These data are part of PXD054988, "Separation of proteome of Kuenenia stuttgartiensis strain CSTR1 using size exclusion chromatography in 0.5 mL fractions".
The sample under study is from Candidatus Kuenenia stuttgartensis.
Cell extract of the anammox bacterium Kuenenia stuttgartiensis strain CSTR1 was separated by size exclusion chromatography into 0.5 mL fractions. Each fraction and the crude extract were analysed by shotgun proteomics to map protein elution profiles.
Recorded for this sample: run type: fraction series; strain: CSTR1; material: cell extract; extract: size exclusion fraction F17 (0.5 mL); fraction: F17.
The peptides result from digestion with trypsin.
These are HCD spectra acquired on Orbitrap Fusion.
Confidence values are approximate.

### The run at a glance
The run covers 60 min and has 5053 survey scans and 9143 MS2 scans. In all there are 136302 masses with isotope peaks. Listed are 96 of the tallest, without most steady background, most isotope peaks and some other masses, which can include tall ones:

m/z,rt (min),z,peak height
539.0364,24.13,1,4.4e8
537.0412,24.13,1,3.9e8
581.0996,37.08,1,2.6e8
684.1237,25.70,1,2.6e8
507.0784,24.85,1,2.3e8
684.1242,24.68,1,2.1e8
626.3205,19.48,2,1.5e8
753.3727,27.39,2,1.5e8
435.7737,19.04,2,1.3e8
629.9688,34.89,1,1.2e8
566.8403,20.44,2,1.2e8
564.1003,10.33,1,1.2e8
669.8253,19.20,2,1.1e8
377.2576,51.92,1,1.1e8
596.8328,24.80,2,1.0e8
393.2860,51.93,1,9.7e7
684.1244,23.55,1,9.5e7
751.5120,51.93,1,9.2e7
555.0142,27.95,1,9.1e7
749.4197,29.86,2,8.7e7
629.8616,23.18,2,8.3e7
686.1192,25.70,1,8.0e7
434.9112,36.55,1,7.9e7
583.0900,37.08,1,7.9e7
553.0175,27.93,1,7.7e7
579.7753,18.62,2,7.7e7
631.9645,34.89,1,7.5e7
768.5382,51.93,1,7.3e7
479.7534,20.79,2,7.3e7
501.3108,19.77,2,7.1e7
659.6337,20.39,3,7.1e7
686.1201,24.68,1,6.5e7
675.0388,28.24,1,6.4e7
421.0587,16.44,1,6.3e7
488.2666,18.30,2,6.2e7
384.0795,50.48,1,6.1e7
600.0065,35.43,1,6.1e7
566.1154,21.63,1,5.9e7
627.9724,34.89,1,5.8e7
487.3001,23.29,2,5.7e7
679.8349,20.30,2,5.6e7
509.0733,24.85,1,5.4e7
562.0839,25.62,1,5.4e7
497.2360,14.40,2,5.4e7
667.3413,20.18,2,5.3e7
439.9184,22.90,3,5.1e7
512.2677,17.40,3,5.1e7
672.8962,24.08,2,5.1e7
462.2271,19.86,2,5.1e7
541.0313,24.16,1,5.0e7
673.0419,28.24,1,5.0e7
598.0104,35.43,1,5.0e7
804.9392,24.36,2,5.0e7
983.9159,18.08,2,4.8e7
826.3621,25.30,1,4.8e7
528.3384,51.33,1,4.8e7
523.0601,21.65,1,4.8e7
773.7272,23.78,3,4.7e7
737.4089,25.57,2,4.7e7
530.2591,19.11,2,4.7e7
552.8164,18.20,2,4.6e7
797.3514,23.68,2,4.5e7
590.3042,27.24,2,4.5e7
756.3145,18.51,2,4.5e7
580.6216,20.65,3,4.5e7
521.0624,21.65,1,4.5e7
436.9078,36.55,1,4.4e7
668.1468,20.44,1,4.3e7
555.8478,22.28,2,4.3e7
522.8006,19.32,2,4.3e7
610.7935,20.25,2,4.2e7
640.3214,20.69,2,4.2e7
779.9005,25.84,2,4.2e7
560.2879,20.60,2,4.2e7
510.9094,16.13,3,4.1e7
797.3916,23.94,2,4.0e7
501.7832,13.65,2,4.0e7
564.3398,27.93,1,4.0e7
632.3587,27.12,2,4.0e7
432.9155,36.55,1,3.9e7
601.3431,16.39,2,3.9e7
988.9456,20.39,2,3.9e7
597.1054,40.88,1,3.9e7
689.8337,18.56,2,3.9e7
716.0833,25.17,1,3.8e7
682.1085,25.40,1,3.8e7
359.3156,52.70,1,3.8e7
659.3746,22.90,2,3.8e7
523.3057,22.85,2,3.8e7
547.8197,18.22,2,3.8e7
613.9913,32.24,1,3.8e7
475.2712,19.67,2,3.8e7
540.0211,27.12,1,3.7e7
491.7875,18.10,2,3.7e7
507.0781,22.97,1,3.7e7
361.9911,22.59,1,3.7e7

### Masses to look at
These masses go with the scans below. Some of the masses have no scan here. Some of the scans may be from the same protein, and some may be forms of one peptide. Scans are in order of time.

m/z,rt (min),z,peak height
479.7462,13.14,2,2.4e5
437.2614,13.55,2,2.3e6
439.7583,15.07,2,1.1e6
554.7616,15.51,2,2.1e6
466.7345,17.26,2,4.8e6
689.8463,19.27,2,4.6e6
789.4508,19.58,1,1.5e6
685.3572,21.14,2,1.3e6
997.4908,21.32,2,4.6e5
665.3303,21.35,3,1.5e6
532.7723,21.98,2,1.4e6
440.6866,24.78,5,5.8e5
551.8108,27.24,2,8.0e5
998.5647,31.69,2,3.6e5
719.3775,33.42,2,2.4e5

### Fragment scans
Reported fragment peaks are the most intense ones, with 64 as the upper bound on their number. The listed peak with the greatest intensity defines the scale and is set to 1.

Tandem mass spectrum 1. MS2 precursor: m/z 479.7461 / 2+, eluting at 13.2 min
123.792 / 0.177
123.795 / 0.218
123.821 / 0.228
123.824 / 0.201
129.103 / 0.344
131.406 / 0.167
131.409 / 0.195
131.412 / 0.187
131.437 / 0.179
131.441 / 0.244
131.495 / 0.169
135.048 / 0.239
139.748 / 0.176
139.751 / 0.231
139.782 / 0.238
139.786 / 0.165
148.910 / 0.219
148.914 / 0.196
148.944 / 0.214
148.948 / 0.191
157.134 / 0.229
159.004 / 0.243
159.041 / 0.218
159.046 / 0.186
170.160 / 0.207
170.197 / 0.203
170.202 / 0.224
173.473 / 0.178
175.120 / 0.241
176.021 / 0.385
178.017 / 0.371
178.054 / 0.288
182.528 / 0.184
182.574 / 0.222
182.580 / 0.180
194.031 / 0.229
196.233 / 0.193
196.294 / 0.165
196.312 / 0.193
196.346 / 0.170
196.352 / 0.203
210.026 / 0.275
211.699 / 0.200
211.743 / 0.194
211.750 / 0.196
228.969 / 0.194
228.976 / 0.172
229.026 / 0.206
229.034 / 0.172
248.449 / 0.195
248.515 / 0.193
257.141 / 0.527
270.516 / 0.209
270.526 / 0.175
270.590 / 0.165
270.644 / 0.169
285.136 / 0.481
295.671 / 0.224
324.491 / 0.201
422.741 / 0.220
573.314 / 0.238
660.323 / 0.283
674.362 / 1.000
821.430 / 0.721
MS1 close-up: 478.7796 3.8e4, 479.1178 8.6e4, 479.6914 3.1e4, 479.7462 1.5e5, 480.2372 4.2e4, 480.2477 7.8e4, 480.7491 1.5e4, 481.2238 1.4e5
Ion assignments:
| m/z | ion |
|---|---|
| 175.120 | y1 |
| 257.141 | a2 |
| 285.136 | b2 |
| 573.314 | y6 |
| 674.362 | y7 |
| 821.430 | y8 |
Ranked matches:
#1 HFTANAAAR (75%)
#2 something else (25%)
Protein: Dipeptide epimerase (tfdD, Q1Q7G6, Kuenenia stuttgartiensis), if the peptide is right

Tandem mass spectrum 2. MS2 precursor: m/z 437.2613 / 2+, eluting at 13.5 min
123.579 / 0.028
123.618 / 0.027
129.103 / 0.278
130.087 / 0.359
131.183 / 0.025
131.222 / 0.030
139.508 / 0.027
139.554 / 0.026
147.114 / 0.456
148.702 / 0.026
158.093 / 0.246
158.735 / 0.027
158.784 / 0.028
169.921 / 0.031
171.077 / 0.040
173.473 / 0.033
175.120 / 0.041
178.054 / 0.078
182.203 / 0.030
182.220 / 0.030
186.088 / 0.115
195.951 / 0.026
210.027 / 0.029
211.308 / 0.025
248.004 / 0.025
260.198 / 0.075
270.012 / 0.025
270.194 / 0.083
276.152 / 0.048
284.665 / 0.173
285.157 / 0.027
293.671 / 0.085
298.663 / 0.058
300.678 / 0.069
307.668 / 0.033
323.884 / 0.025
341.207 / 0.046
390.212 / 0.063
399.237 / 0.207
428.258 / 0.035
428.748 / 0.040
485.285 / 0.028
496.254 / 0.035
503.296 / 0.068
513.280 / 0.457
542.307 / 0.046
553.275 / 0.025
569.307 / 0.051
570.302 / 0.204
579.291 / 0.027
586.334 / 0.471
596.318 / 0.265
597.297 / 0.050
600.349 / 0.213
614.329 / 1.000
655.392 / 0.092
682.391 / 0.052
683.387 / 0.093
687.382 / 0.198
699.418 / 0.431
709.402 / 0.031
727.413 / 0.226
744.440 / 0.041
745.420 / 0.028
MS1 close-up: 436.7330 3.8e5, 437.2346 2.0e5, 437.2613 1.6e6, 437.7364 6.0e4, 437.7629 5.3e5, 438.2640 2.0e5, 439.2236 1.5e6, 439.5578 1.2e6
Ion assignments:
| m/z | ion |
|---|---|
| 129.103 | y1-H2O |
| 130.087 | y1-NH3 |
| 147.114 | y1 |
| 260.198 | y2 |
| 270.194 | b2 |
| 298.663 | b5-H2O++ |
| 307.668 | b5++ |
| 399.237 | b3 |
| 428.258 | prec-H2O++ |
| 428.748 | prec-NH3++ |
| 485.285 | a4 |
| 496.254 | b4-NH3 |
| 513.280 | b4 |
| 586.334 | a5 |
| 596.318 | b5-H2O |
| 597.297 | b5-NH3 |
| 614.329 | b5 |
| 699.418 | a6 |
| 709.402 | b6-H2O |
| 727.413 | b6 |
Ranked matches:
#1 RLENTIK (70%)
#2 something else (30%)
Protein: Glutamate--tRNA ligase (gltX, Q1PYI5, Kuenenia stuttgartiensis), if the peptide is right

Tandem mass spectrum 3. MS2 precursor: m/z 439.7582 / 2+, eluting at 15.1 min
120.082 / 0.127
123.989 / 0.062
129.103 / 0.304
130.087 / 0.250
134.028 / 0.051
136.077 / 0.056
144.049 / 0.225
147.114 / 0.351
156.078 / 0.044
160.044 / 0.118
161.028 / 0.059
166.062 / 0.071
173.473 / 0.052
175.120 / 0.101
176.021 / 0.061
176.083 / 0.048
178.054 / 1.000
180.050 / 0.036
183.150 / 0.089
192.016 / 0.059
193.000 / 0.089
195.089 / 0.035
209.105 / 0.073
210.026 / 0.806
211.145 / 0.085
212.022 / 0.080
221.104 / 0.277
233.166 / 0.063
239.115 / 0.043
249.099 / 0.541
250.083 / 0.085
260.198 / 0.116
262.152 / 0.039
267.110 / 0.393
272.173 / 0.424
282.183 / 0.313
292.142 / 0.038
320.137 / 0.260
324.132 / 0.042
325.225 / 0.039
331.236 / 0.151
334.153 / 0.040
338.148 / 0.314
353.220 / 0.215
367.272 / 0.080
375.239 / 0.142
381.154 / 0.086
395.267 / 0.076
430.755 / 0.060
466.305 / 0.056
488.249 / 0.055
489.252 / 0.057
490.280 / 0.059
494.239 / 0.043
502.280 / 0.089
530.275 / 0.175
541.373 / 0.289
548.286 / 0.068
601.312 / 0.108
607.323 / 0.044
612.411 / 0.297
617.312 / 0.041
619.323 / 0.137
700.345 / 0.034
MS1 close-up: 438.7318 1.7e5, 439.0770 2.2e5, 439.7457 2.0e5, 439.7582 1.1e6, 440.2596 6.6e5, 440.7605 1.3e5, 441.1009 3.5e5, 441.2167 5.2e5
Ion assignments:
| m/z | ion |
|---|---|
| 129.103 | y1-H2O |
| 130.087 | y1-NH3 |
| 147.114 | y1 |
| 239.115 | a2 |
| 249.099 | b2-H2O |
| 260.198 | y2 |
| 267.110 | b2 |
| 282.183 | internal API |
| 320.137 | b3-H2O |
| 331.236 | y3 |
| 338.148 | b3 |
| 353.220 | internal APIA |
| 375.239 | y7++ |
| 395.267 | internal PIAI |
| 430.755 | prec-H2O++ |
| 530.275 | b5-H2O |
| 541.373 | y5 |
| 548.286 | b5 |
| 601.312 | b6-H2O |
| 612.411 | y6 |
| 619.323 | b6 |
Ranked matches:
#1 EHAPIAIK (99%)
Protein: 3-isopropylmalate dehydratase small subunit (leuD, Q1Q105, Kuenenia stuttgartiensis)

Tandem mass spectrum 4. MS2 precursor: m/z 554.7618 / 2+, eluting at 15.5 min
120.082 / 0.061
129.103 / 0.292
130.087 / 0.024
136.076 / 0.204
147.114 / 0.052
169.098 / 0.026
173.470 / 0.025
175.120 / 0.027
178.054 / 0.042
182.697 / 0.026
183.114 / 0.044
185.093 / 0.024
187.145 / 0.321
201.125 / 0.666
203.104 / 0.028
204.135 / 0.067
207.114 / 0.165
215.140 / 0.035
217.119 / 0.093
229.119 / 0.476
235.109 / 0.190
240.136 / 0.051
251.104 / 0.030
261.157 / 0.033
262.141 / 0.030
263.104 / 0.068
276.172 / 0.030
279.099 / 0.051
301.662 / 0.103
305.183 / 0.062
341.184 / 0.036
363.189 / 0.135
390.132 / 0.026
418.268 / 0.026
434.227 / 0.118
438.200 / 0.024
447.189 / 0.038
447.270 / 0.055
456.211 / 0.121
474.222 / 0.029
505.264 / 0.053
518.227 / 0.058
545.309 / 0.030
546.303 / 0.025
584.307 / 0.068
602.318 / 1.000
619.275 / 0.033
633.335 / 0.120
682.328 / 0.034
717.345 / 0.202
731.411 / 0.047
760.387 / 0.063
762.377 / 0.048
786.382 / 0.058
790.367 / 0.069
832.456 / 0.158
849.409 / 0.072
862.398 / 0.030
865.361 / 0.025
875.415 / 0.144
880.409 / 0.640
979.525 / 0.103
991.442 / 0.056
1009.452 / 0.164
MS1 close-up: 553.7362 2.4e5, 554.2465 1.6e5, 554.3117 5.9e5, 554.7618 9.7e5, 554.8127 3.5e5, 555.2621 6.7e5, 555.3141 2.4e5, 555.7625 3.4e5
Ion assignments:
| m/z | ion |
|---|---|
| 129.103 | y1-H2O |
| 130.087 | y1-NH3 |
| 136.076 | Imm-Y |
| 147.114 | y1 |
| 169.098 | internal PA |
| 201.125 | a2 |
| 229.119 | b2 |
| 240.136 | internal PAA |
| 251.104 | internal YD-CO |
| 262.141 | y2 |
| 279.099 | internal YD |
| 301.662 | y6++ |
| 341.184 | internal PAAT |
| 363.189 | y3 |
| 434.227 | y4 |
| 447.189 | internal YDPA |
| 456.211 | internal PAATD |
| 505.264 | y5 |
| 584.307 | y6-H2O |
| 602.318 | y6 |
| 717.345 | y7 |
| 862.398 | y8-H2O |
| 880.409 | y8 |
| 991.442 | y9-H2O |
| 1009.452 | y9 |
Ranked matches:
#1 VEYDPAATDK (99%)
Protein: Glutamate--tRNA ligase (gltX, Q1PYI5, Kuenenia stuttgartiensis)

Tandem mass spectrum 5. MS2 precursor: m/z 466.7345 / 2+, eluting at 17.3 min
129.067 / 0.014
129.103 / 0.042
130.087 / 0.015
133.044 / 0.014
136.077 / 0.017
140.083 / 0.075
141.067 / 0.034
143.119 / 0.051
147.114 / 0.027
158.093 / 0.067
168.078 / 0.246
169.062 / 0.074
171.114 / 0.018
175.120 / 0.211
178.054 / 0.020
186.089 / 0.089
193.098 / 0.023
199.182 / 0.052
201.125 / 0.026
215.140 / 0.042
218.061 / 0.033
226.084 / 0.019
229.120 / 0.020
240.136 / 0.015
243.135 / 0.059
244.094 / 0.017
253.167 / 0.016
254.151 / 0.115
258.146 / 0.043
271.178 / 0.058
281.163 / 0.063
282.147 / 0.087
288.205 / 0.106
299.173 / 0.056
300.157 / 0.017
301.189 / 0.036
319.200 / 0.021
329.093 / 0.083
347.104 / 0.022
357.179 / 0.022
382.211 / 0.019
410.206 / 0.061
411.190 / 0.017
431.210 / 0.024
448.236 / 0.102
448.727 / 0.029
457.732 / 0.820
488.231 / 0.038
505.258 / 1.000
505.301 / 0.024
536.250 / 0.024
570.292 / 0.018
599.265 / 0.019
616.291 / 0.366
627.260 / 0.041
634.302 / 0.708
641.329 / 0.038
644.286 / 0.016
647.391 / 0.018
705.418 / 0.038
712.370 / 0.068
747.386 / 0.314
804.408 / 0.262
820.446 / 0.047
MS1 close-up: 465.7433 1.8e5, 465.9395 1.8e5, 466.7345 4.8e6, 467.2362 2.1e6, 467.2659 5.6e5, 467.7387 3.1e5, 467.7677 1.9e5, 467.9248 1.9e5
Ion assignments:
| m/z | ion |
|---|---|
| 133.044 | Imm-C(cam) |
| 143.119 | internal GL-CO |
| 158.093 | a2 |
| 168.078 | b2-H2O |
| 169.062 | b2-NH3 |
| 171.114 | internal GL |
| 175.120 | y1 |
| 186.089 | b2 |
| 215.140 | internal LE-CO |
| 218.061 | internal GC[Carbamidomethyl] |
| 243.135 | internal LE |
| 271.178 | a3 |
| 281.163 | b3-H2O |
| 282.147 | b3-NH3 |
| 288.205 | y2 |
| 299.173 | b3 |
| 300.157 | internal GLE |
| 329.093 | internal EGC[Carbamidomethyl]-H2O |
| 347.104 | internal EGC[Carbamidomethyl] |
| 357.179 | internal GLEG |
| 410.206 | b4-H2O |
| 411.190 | b4-NH3 |
| 431.210 | y3-NH3 |
| 448.236 | y3 |
| 457.732 | prec-H2O++ |
| 488.231 | y4-NH3 |
| 505.258 | y4 |
| 616.291 | y5-H2O |
| 627.260 | b6-H2O |
| 634.302 | y5 |
| 747.386 | y6 |
| 804.408 | y7 |
Ranked matches:
#1 QGLEGC[Carbamidomethyl]LR (99%)
Protein: Glutamate--tRNA ligase (gltX, Q1PYI5, Kuenenia stuttgartiensis)

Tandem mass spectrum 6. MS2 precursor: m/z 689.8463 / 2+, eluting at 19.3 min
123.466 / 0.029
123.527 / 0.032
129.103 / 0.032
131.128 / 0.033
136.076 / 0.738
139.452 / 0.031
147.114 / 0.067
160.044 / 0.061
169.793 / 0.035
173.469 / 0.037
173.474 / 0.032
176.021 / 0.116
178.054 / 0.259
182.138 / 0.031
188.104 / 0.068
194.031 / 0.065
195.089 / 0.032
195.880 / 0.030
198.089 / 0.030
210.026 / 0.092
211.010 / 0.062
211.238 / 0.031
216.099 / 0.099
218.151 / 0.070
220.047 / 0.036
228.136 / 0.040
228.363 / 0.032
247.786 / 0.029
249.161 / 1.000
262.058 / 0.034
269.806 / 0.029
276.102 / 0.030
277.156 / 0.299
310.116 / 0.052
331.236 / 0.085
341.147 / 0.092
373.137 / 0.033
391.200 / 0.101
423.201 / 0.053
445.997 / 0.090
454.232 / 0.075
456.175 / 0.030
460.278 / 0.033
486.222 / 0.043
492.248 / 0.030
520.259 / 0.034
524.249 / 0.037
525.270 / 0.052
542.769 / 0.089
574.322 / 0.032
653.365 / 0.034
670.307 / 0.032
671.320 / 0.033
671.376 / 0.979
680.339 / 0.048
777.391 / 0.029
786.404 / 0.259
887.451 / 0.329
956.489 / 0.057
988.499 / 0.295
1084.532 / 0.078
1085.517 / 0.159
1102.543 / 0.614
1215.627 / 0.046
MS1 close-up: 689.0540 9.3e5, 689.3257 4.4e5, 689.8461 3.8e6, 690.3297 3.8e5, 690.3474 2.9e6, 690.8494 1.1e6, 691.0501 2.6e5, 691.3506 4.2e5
Ion assignments:
| m/z | ion |
|---|---|
| 129.103 | y1-H2O |
| 136.076 | Imm-Y |
| 147.114 | y1 |
| 188.104 | internal NT-CO |
| 198.089 | internal NT-H2O |
| 216.099 | internal NT |
| 218.151 | y2 |
| 228.136 | internal LN |
| 249.161 | a2 |
| 277.156 | b2 |
| 331.236 | y3 |
| 341.147 | internal PNE |
| 391.200 | b3 |
| 454.232 | internal PNEL |
| 456.175 | internal DPNE |
| 460.278 | y4 |
| 492.248 | b4 |
| 525.270 | internal PNELA |
| 542.769 | y10-H2O++ |
| 574.322 | y5 |
| 653.365 | y6-H2O |
| 671.376 | y6 |
| 786.404 | y7 |
| 887.451 | y8 |
| 988.499 | y9 |
| 1084.532 | y10-H2O |
| 1085.517 | y10-NH3 |
| 1102.543 | y10 |
| 1215.627 | y11 |
Ranked matches:
#1 YLNTTDPNELAK (99%)
Protein: 3-isopropylmalate dehydratase small subunit (leuD, Q1Q105, Kuenenia stuttgartiensis)

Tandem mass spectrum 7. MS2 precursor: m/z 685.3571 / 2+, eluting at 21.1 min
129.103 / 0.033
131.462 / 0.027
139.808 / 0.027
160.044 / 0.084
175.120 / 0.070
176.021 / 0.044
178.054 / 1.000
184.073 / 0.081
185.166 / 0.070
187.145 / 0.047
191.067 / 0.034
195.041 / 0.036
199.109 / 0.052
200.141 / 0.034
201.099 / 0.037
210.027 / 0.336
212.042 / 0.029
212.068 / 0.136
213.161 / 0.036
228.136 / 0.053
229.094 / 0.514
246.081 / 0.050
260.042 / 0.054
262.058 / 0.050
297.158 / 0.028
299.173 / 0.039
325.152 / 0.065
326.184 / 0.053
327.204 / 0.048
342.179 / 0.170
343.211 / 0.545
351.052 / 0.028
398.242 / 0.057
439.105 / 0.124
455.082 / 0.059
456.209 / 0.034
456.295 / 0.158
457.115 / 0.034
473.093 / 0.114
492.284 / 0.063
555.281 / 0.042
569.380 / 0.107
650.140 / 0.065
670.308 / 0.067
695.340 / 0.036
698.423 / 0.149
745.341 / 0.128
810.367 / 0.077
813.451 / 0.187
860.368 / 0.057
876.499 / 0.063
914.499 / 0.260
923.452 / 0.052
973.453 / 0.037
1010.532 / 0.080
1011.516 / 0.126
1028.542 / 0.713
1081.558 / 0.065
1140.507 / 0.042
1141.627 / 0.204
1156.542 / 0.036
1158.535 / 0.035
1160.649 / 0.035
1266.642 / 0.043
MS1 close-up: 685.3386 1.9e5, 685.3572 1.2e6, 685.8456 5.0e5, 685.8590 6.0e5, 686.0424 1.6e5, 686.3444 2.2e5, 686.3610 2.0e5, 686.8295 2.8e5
Ion assignments:
| m/z | ion |
|---|---|
| 175.120 | y1 |
| 200.141 | internal NI-CO |
| 201.099 | a2 |
| 212.068 | b2-NH3 |
| 228.136 | internal NI |
| 229.094 | b2 |
| 325.152 | b3-NH3 |
| 326.184 | y3-NH3 |
| 342.179 | b3 |
| 343.211 | y3 |
| 456.295 | y4 |
| 569.380 | y5 |
| 698.423 | y6 |
| 813.451 | y7 |
| 914.499 | y8 |
| 1010.532 | y9-H2O |
| 1011.516 | y9-NH3 |
| 1028.542 | y9 |
| 1141.627 | y10 |
Ranked matches:
#1 NNINTDEIIPAR (99%)
Protein: 3-isopropylmalate dehydratase small subunit (leuD, Q1Q105, Kuenenia stuttgartiensis)

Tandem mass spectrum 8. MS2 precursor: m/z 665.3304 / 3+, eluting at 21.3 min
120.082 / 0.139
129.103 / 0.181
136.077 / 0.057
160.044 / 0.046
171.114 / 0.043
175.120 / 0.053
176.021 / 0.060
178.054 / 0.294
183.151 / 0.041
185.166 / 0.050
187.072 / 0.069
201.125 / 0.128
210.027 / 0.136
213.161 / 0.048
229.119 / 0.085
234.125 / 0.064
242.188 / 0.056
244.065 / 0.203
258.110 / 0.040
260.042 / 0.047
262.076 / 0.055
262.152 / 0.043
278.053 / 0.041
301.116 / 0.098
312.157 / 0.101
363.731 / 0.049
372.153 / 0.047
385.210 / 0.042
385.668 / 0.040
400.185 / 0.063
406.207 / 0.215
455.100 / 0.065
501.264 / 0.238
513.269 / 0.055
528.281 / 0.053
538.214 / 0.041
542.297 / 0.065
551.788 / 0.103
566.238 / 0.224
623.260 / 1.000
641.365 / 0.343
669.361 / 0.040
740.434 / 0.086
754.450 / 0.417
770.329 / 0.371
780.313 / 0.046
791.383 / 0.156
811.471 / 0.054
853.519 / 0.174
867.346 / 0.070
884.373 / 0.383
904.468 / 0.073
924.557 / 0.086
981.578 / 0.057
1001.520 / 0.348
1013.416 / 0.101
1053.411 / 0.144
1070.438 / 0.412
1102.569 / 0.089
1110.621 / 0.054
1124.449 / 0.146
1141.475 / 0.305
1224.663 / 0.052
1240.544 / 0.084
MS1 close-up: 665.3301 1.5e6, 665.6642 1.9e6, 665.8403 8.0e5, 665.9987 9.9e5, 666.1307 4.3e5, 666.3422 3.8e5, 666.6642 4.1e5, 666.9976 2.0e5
Ion assignments:
| m/z | ion |
|---|---|
| 120.082 | Imm-F |
| 171.114 | internal VA |
| 175.120 | y1 |
| 185.166 | internal VI-CO |
| 187.072 | internal GE |
| 213.161 | internal VI |
| 242.188 | b2 |
| 258.110 | internal AGE |
| 262.152 | y2 |
| 301.116 | internal QGD |
| 372.153 | internal AGEN |
| 385.210 | internal GDVI |
| 385.668 | y7++ |
| 400.185 | internal QGDV |
| 406.207 | y4 |
| 542.297 | b5 |
| 566.238 | y5 |
| 623.260 | y6 |
| 641.365 | b6 |
| 754.450 | b7 |
| 770.329 | y7 |
| 853.519 | b8 |
| 867.346 | y8-NH3 |
| 884.373 | y8 |
| 924.557 | b9 |
| 981.578 | b10 |
| 1013.416 | y9 |
| 1053.411 | y10-NH3 |
| 1070.438 | y10 |
| 1110.621 | b11 |
| 1124.449 | y11-NH3 |
| 1141.475 | y11 |
| 1224.663 | b12 |
| 1240.544 | y12 |
Ranked matches:
#1 IKQGDVIVAGENFGC[Carbamidomethyl]GSSR (99%)
Protein: 3-isopropylmalate dehydratase small subunit (leuD, Q1Q105, Kuenenia stuttgartiensis)

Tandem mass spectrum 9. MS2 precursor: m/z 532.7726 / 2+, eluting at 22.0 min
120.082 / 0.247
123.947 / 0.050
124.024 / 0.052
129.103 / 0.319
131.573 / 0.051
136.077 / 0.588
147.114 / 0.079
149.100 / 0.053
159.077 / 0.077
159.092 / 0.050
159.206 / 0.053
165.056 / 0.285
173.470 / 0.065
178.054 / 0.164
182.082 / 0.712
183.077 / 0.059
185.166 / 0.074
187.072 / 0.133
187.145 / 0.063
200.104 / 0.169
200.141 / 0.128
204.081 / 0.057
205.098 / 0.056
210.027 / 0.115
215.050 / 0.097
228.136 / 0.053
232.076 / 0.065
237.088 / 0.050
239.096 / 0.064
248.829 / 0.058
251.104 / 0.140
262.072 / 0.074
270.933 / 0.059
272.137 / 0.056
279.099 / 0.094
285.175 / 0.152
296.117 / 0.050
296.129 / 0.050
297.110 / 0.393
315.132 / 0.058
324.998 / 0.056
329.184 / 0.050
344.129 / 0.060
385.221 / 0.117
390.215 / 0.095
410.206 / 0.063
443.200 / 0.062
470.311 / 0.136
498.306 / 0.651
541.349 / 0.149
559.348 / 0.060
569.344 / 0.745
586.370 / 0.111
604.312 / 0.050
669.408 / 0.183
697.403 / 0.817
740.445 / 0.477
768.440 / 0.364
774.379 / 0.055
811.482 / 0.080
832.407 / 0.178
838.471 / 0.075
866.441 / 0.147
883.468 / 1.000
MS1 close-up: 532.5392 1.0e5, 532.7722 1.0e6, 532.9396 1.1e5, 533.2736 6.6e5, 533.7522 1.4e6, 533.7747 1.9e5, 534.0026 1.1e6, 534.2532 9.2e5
Ion assignments: nothing assigned
Ranked matches: not identified

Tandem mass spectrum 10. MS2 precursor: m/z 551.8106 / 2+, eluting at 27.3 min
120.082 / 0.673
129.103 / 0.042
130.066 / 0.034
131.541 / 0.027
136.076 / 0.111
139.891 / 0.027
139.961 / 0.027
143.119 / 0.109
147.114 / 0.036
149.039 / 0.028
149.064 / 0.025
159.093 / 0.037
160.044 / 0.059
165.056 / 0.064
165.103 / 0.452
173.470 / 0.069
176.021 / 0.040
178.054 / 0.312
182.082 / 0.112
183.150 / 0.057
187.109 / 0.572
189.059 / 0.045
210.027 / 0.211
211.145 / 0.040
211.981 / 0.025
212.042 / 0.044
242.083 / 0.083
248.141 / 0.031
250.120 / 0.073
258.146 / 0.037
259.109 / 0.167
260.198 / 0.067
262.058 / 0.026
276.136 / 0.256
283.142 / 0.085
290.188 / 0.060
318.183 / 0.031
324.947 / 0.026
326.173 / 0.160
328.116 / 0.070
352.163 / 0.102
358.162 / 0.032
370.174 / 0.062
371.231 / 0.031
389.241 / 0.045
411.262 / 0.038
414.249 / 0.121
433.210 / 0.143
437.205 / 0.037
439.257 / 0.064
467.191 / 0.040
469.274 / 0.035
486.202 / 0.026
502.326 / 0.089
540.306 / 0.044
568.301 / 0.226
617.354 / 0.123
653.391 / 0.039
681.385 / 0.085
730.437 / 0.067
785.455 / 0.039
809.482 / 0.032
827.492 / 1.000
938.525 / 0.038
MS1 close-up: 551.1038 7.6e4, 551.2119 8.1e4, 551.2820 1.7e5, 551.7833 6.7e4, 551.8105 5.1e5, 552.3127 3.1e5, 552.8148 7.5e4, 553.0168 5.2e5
Ion assignments:
| m/z | ion |
|---|---|
| 120.082 | Imm-F |
| 129.103 | y1-H2O |
| 147.114 | y1 |
| 183.150 | internal PL-CO |
| 211.145 | internal PL |
| 248.141 | a2 |
| 259.109 | b2-NH3 |
| 260.198 | y2 |
| 276.136 | b2 |
| 326.173 | internal PLD |
| 358.162 | internal DLE |
| 371.231 | y3-H2O |
| 389.241 | y3 |
| 414.249 | y7++ |
| 439.257 | internal PLDL |
| 469.274 | y8-H2O++ |
| 502.326 | y4 |
| 568.301 | internal PLDLE |
| 617.354 | y5 |
| 681.385 | internal PLDLEL |
| 730.437 | y6 |
| 809.482 | y7-H2O |
| 827.492 | y7 |
| 938.525 | y8-NH3 |
Ranked matches:
#1 FQPLDLELK (99%)
Protein: Dipeptide epimerase (tfdD, Q1Q7G6, Kuenenia stuttgartiensis)

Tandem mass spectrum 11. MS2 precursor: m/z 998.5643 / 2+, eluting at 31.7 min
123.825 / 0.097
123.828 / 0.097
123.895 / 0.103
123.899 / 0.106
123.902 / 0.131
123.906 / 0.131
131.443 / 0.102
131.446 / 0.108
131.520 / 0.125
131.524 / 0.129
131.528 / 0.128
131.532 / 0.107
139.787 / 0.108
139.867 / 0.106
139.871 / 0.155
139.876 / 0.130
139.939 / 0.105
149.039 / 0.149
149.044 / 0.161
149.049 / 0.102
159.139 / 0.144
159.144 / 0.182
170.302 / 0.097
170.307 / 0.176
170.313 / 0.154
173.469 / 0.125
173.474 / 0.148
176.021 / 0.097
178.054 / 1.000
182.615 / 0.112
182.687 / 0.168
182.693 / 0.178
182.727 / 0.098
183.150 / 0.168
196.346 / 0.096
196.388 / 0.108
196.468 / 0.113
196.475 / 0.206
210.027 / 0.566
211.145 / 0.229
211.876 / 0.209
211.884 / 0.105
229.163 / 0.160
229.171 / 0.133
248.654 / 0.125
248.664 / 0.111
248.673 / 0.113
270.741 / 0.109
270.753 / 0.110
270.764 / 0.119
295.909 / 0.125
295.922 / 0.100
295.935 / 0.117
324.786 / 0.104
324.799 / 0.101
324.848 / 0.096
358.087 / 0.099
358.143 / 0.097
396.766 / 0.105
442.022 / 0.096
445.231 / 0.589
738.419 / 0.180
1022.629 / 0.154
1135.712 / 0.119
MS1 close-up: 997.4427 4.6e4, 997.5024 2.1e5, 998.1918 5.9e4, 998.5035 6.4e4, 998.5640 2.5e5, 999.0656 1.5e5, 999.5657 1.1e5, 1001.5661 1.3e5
Ion assignments: nothing assigned
Ranked matches: unassigned

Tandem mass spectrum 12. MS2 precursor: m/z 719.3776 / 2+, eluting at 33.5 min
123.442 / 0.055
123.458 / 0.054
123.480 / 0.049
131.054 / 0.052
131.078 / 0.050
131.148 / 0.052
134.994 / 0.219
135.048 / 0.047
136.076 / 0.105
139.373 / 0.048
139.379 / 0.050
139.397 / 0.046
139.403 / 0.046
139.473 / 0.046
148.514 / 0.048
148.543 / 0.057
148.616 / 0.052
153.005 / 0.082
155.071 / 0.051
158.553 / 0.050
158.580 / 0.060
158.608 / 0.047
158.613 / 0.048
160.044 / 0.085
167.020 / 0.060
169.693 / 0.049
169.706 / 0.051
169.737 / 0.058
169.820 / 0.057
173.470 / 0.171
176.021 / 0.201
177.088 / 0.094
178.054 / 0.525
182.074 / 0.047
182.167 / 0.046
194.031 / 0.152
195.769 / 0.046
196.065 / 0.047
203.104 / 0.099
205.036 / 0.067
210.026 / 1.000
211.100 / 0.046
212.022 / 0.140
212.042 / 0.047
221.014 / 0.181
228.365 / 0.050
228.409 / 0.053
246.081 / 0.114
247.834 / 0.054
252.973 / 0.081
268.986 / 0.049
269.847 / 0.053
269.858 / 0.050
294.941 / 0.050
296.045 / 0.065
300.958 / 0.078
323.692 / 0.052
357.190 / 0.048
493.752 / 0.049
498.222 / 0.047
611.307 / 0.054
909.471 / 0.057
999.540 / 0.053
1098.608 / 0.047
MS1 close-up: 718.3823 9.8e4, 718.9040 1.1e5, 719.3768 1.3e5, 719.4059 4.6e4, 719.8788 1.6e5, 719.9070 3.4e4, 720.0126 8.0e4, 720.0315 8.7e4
Ion assignments:
| m/z | ion |
|---|---|
| 136.076 | Imm-Y |
| 177.088 | y2 |
| 498.222 | b5-H2O |
| 611.307 | b6-H2O |
| 999.540 | b9 |
| 1098.608 | b10 |
Ranked matches:
#1 EGISEILKEVYSA (60%)
#2 something else (40%)
Protein: Glutamate--tRNA ligase (gltX, Q1PYI5, Kuenenia stuttgartiensis), if the peptide is right

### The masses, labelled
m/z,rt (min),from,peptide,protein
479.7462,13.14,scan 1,HFTANAAAR (uncertain),"tfdD, if the peptide is right"
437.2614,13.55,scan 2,RLENTIK (uncertain),"gltX, if the peptide is right"
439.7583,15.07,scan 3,EHAPIAIK,leuD
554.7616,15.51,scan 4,VEYDPAATDK,gltX
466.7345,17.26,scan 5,QGLEGC[Carbamidomethyl]LR,gltX
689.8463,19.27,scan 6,YLNTTDPNELAK,leuD
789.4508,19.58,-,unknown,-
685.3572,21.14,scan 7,NNINTDEIIPAR,leuD
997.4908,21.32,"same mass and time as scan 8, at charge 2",IKQGDVIVAGENFGC[Carbamidomethyl]GSSR,leuD
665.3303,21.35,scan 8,IKQGDVIVAGENFGC[Carbamidomethyl]GSSR,leuD
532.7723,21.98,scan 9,unknown,-
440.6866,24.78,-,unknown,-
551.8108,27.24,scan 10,FQPLDLELK,tfdD
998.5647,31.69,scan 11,unknown,-
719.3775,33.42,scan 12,EGISEILKEVYSA (uncertain),"gltX, if the peptide is right"

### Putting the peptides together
- Scans 3, 6, 7 and 8: 4 peptides of 3-isopropylmalate dehydratase small subunit (leuD, Q1Q105, Kuenenia stuttgartiensis). These scans cover residues 10-33 and 47-73 of its 162 residues.
- Scans 4 and 5: 2 peptides of Glutamate--tRNA ligase (gltX, Q1PYI5, Kuenenia stuttgartiensis). These scans cover residues 357-366 and 393-400 of its 462 residues. Scans 2 and 12 may belong here too.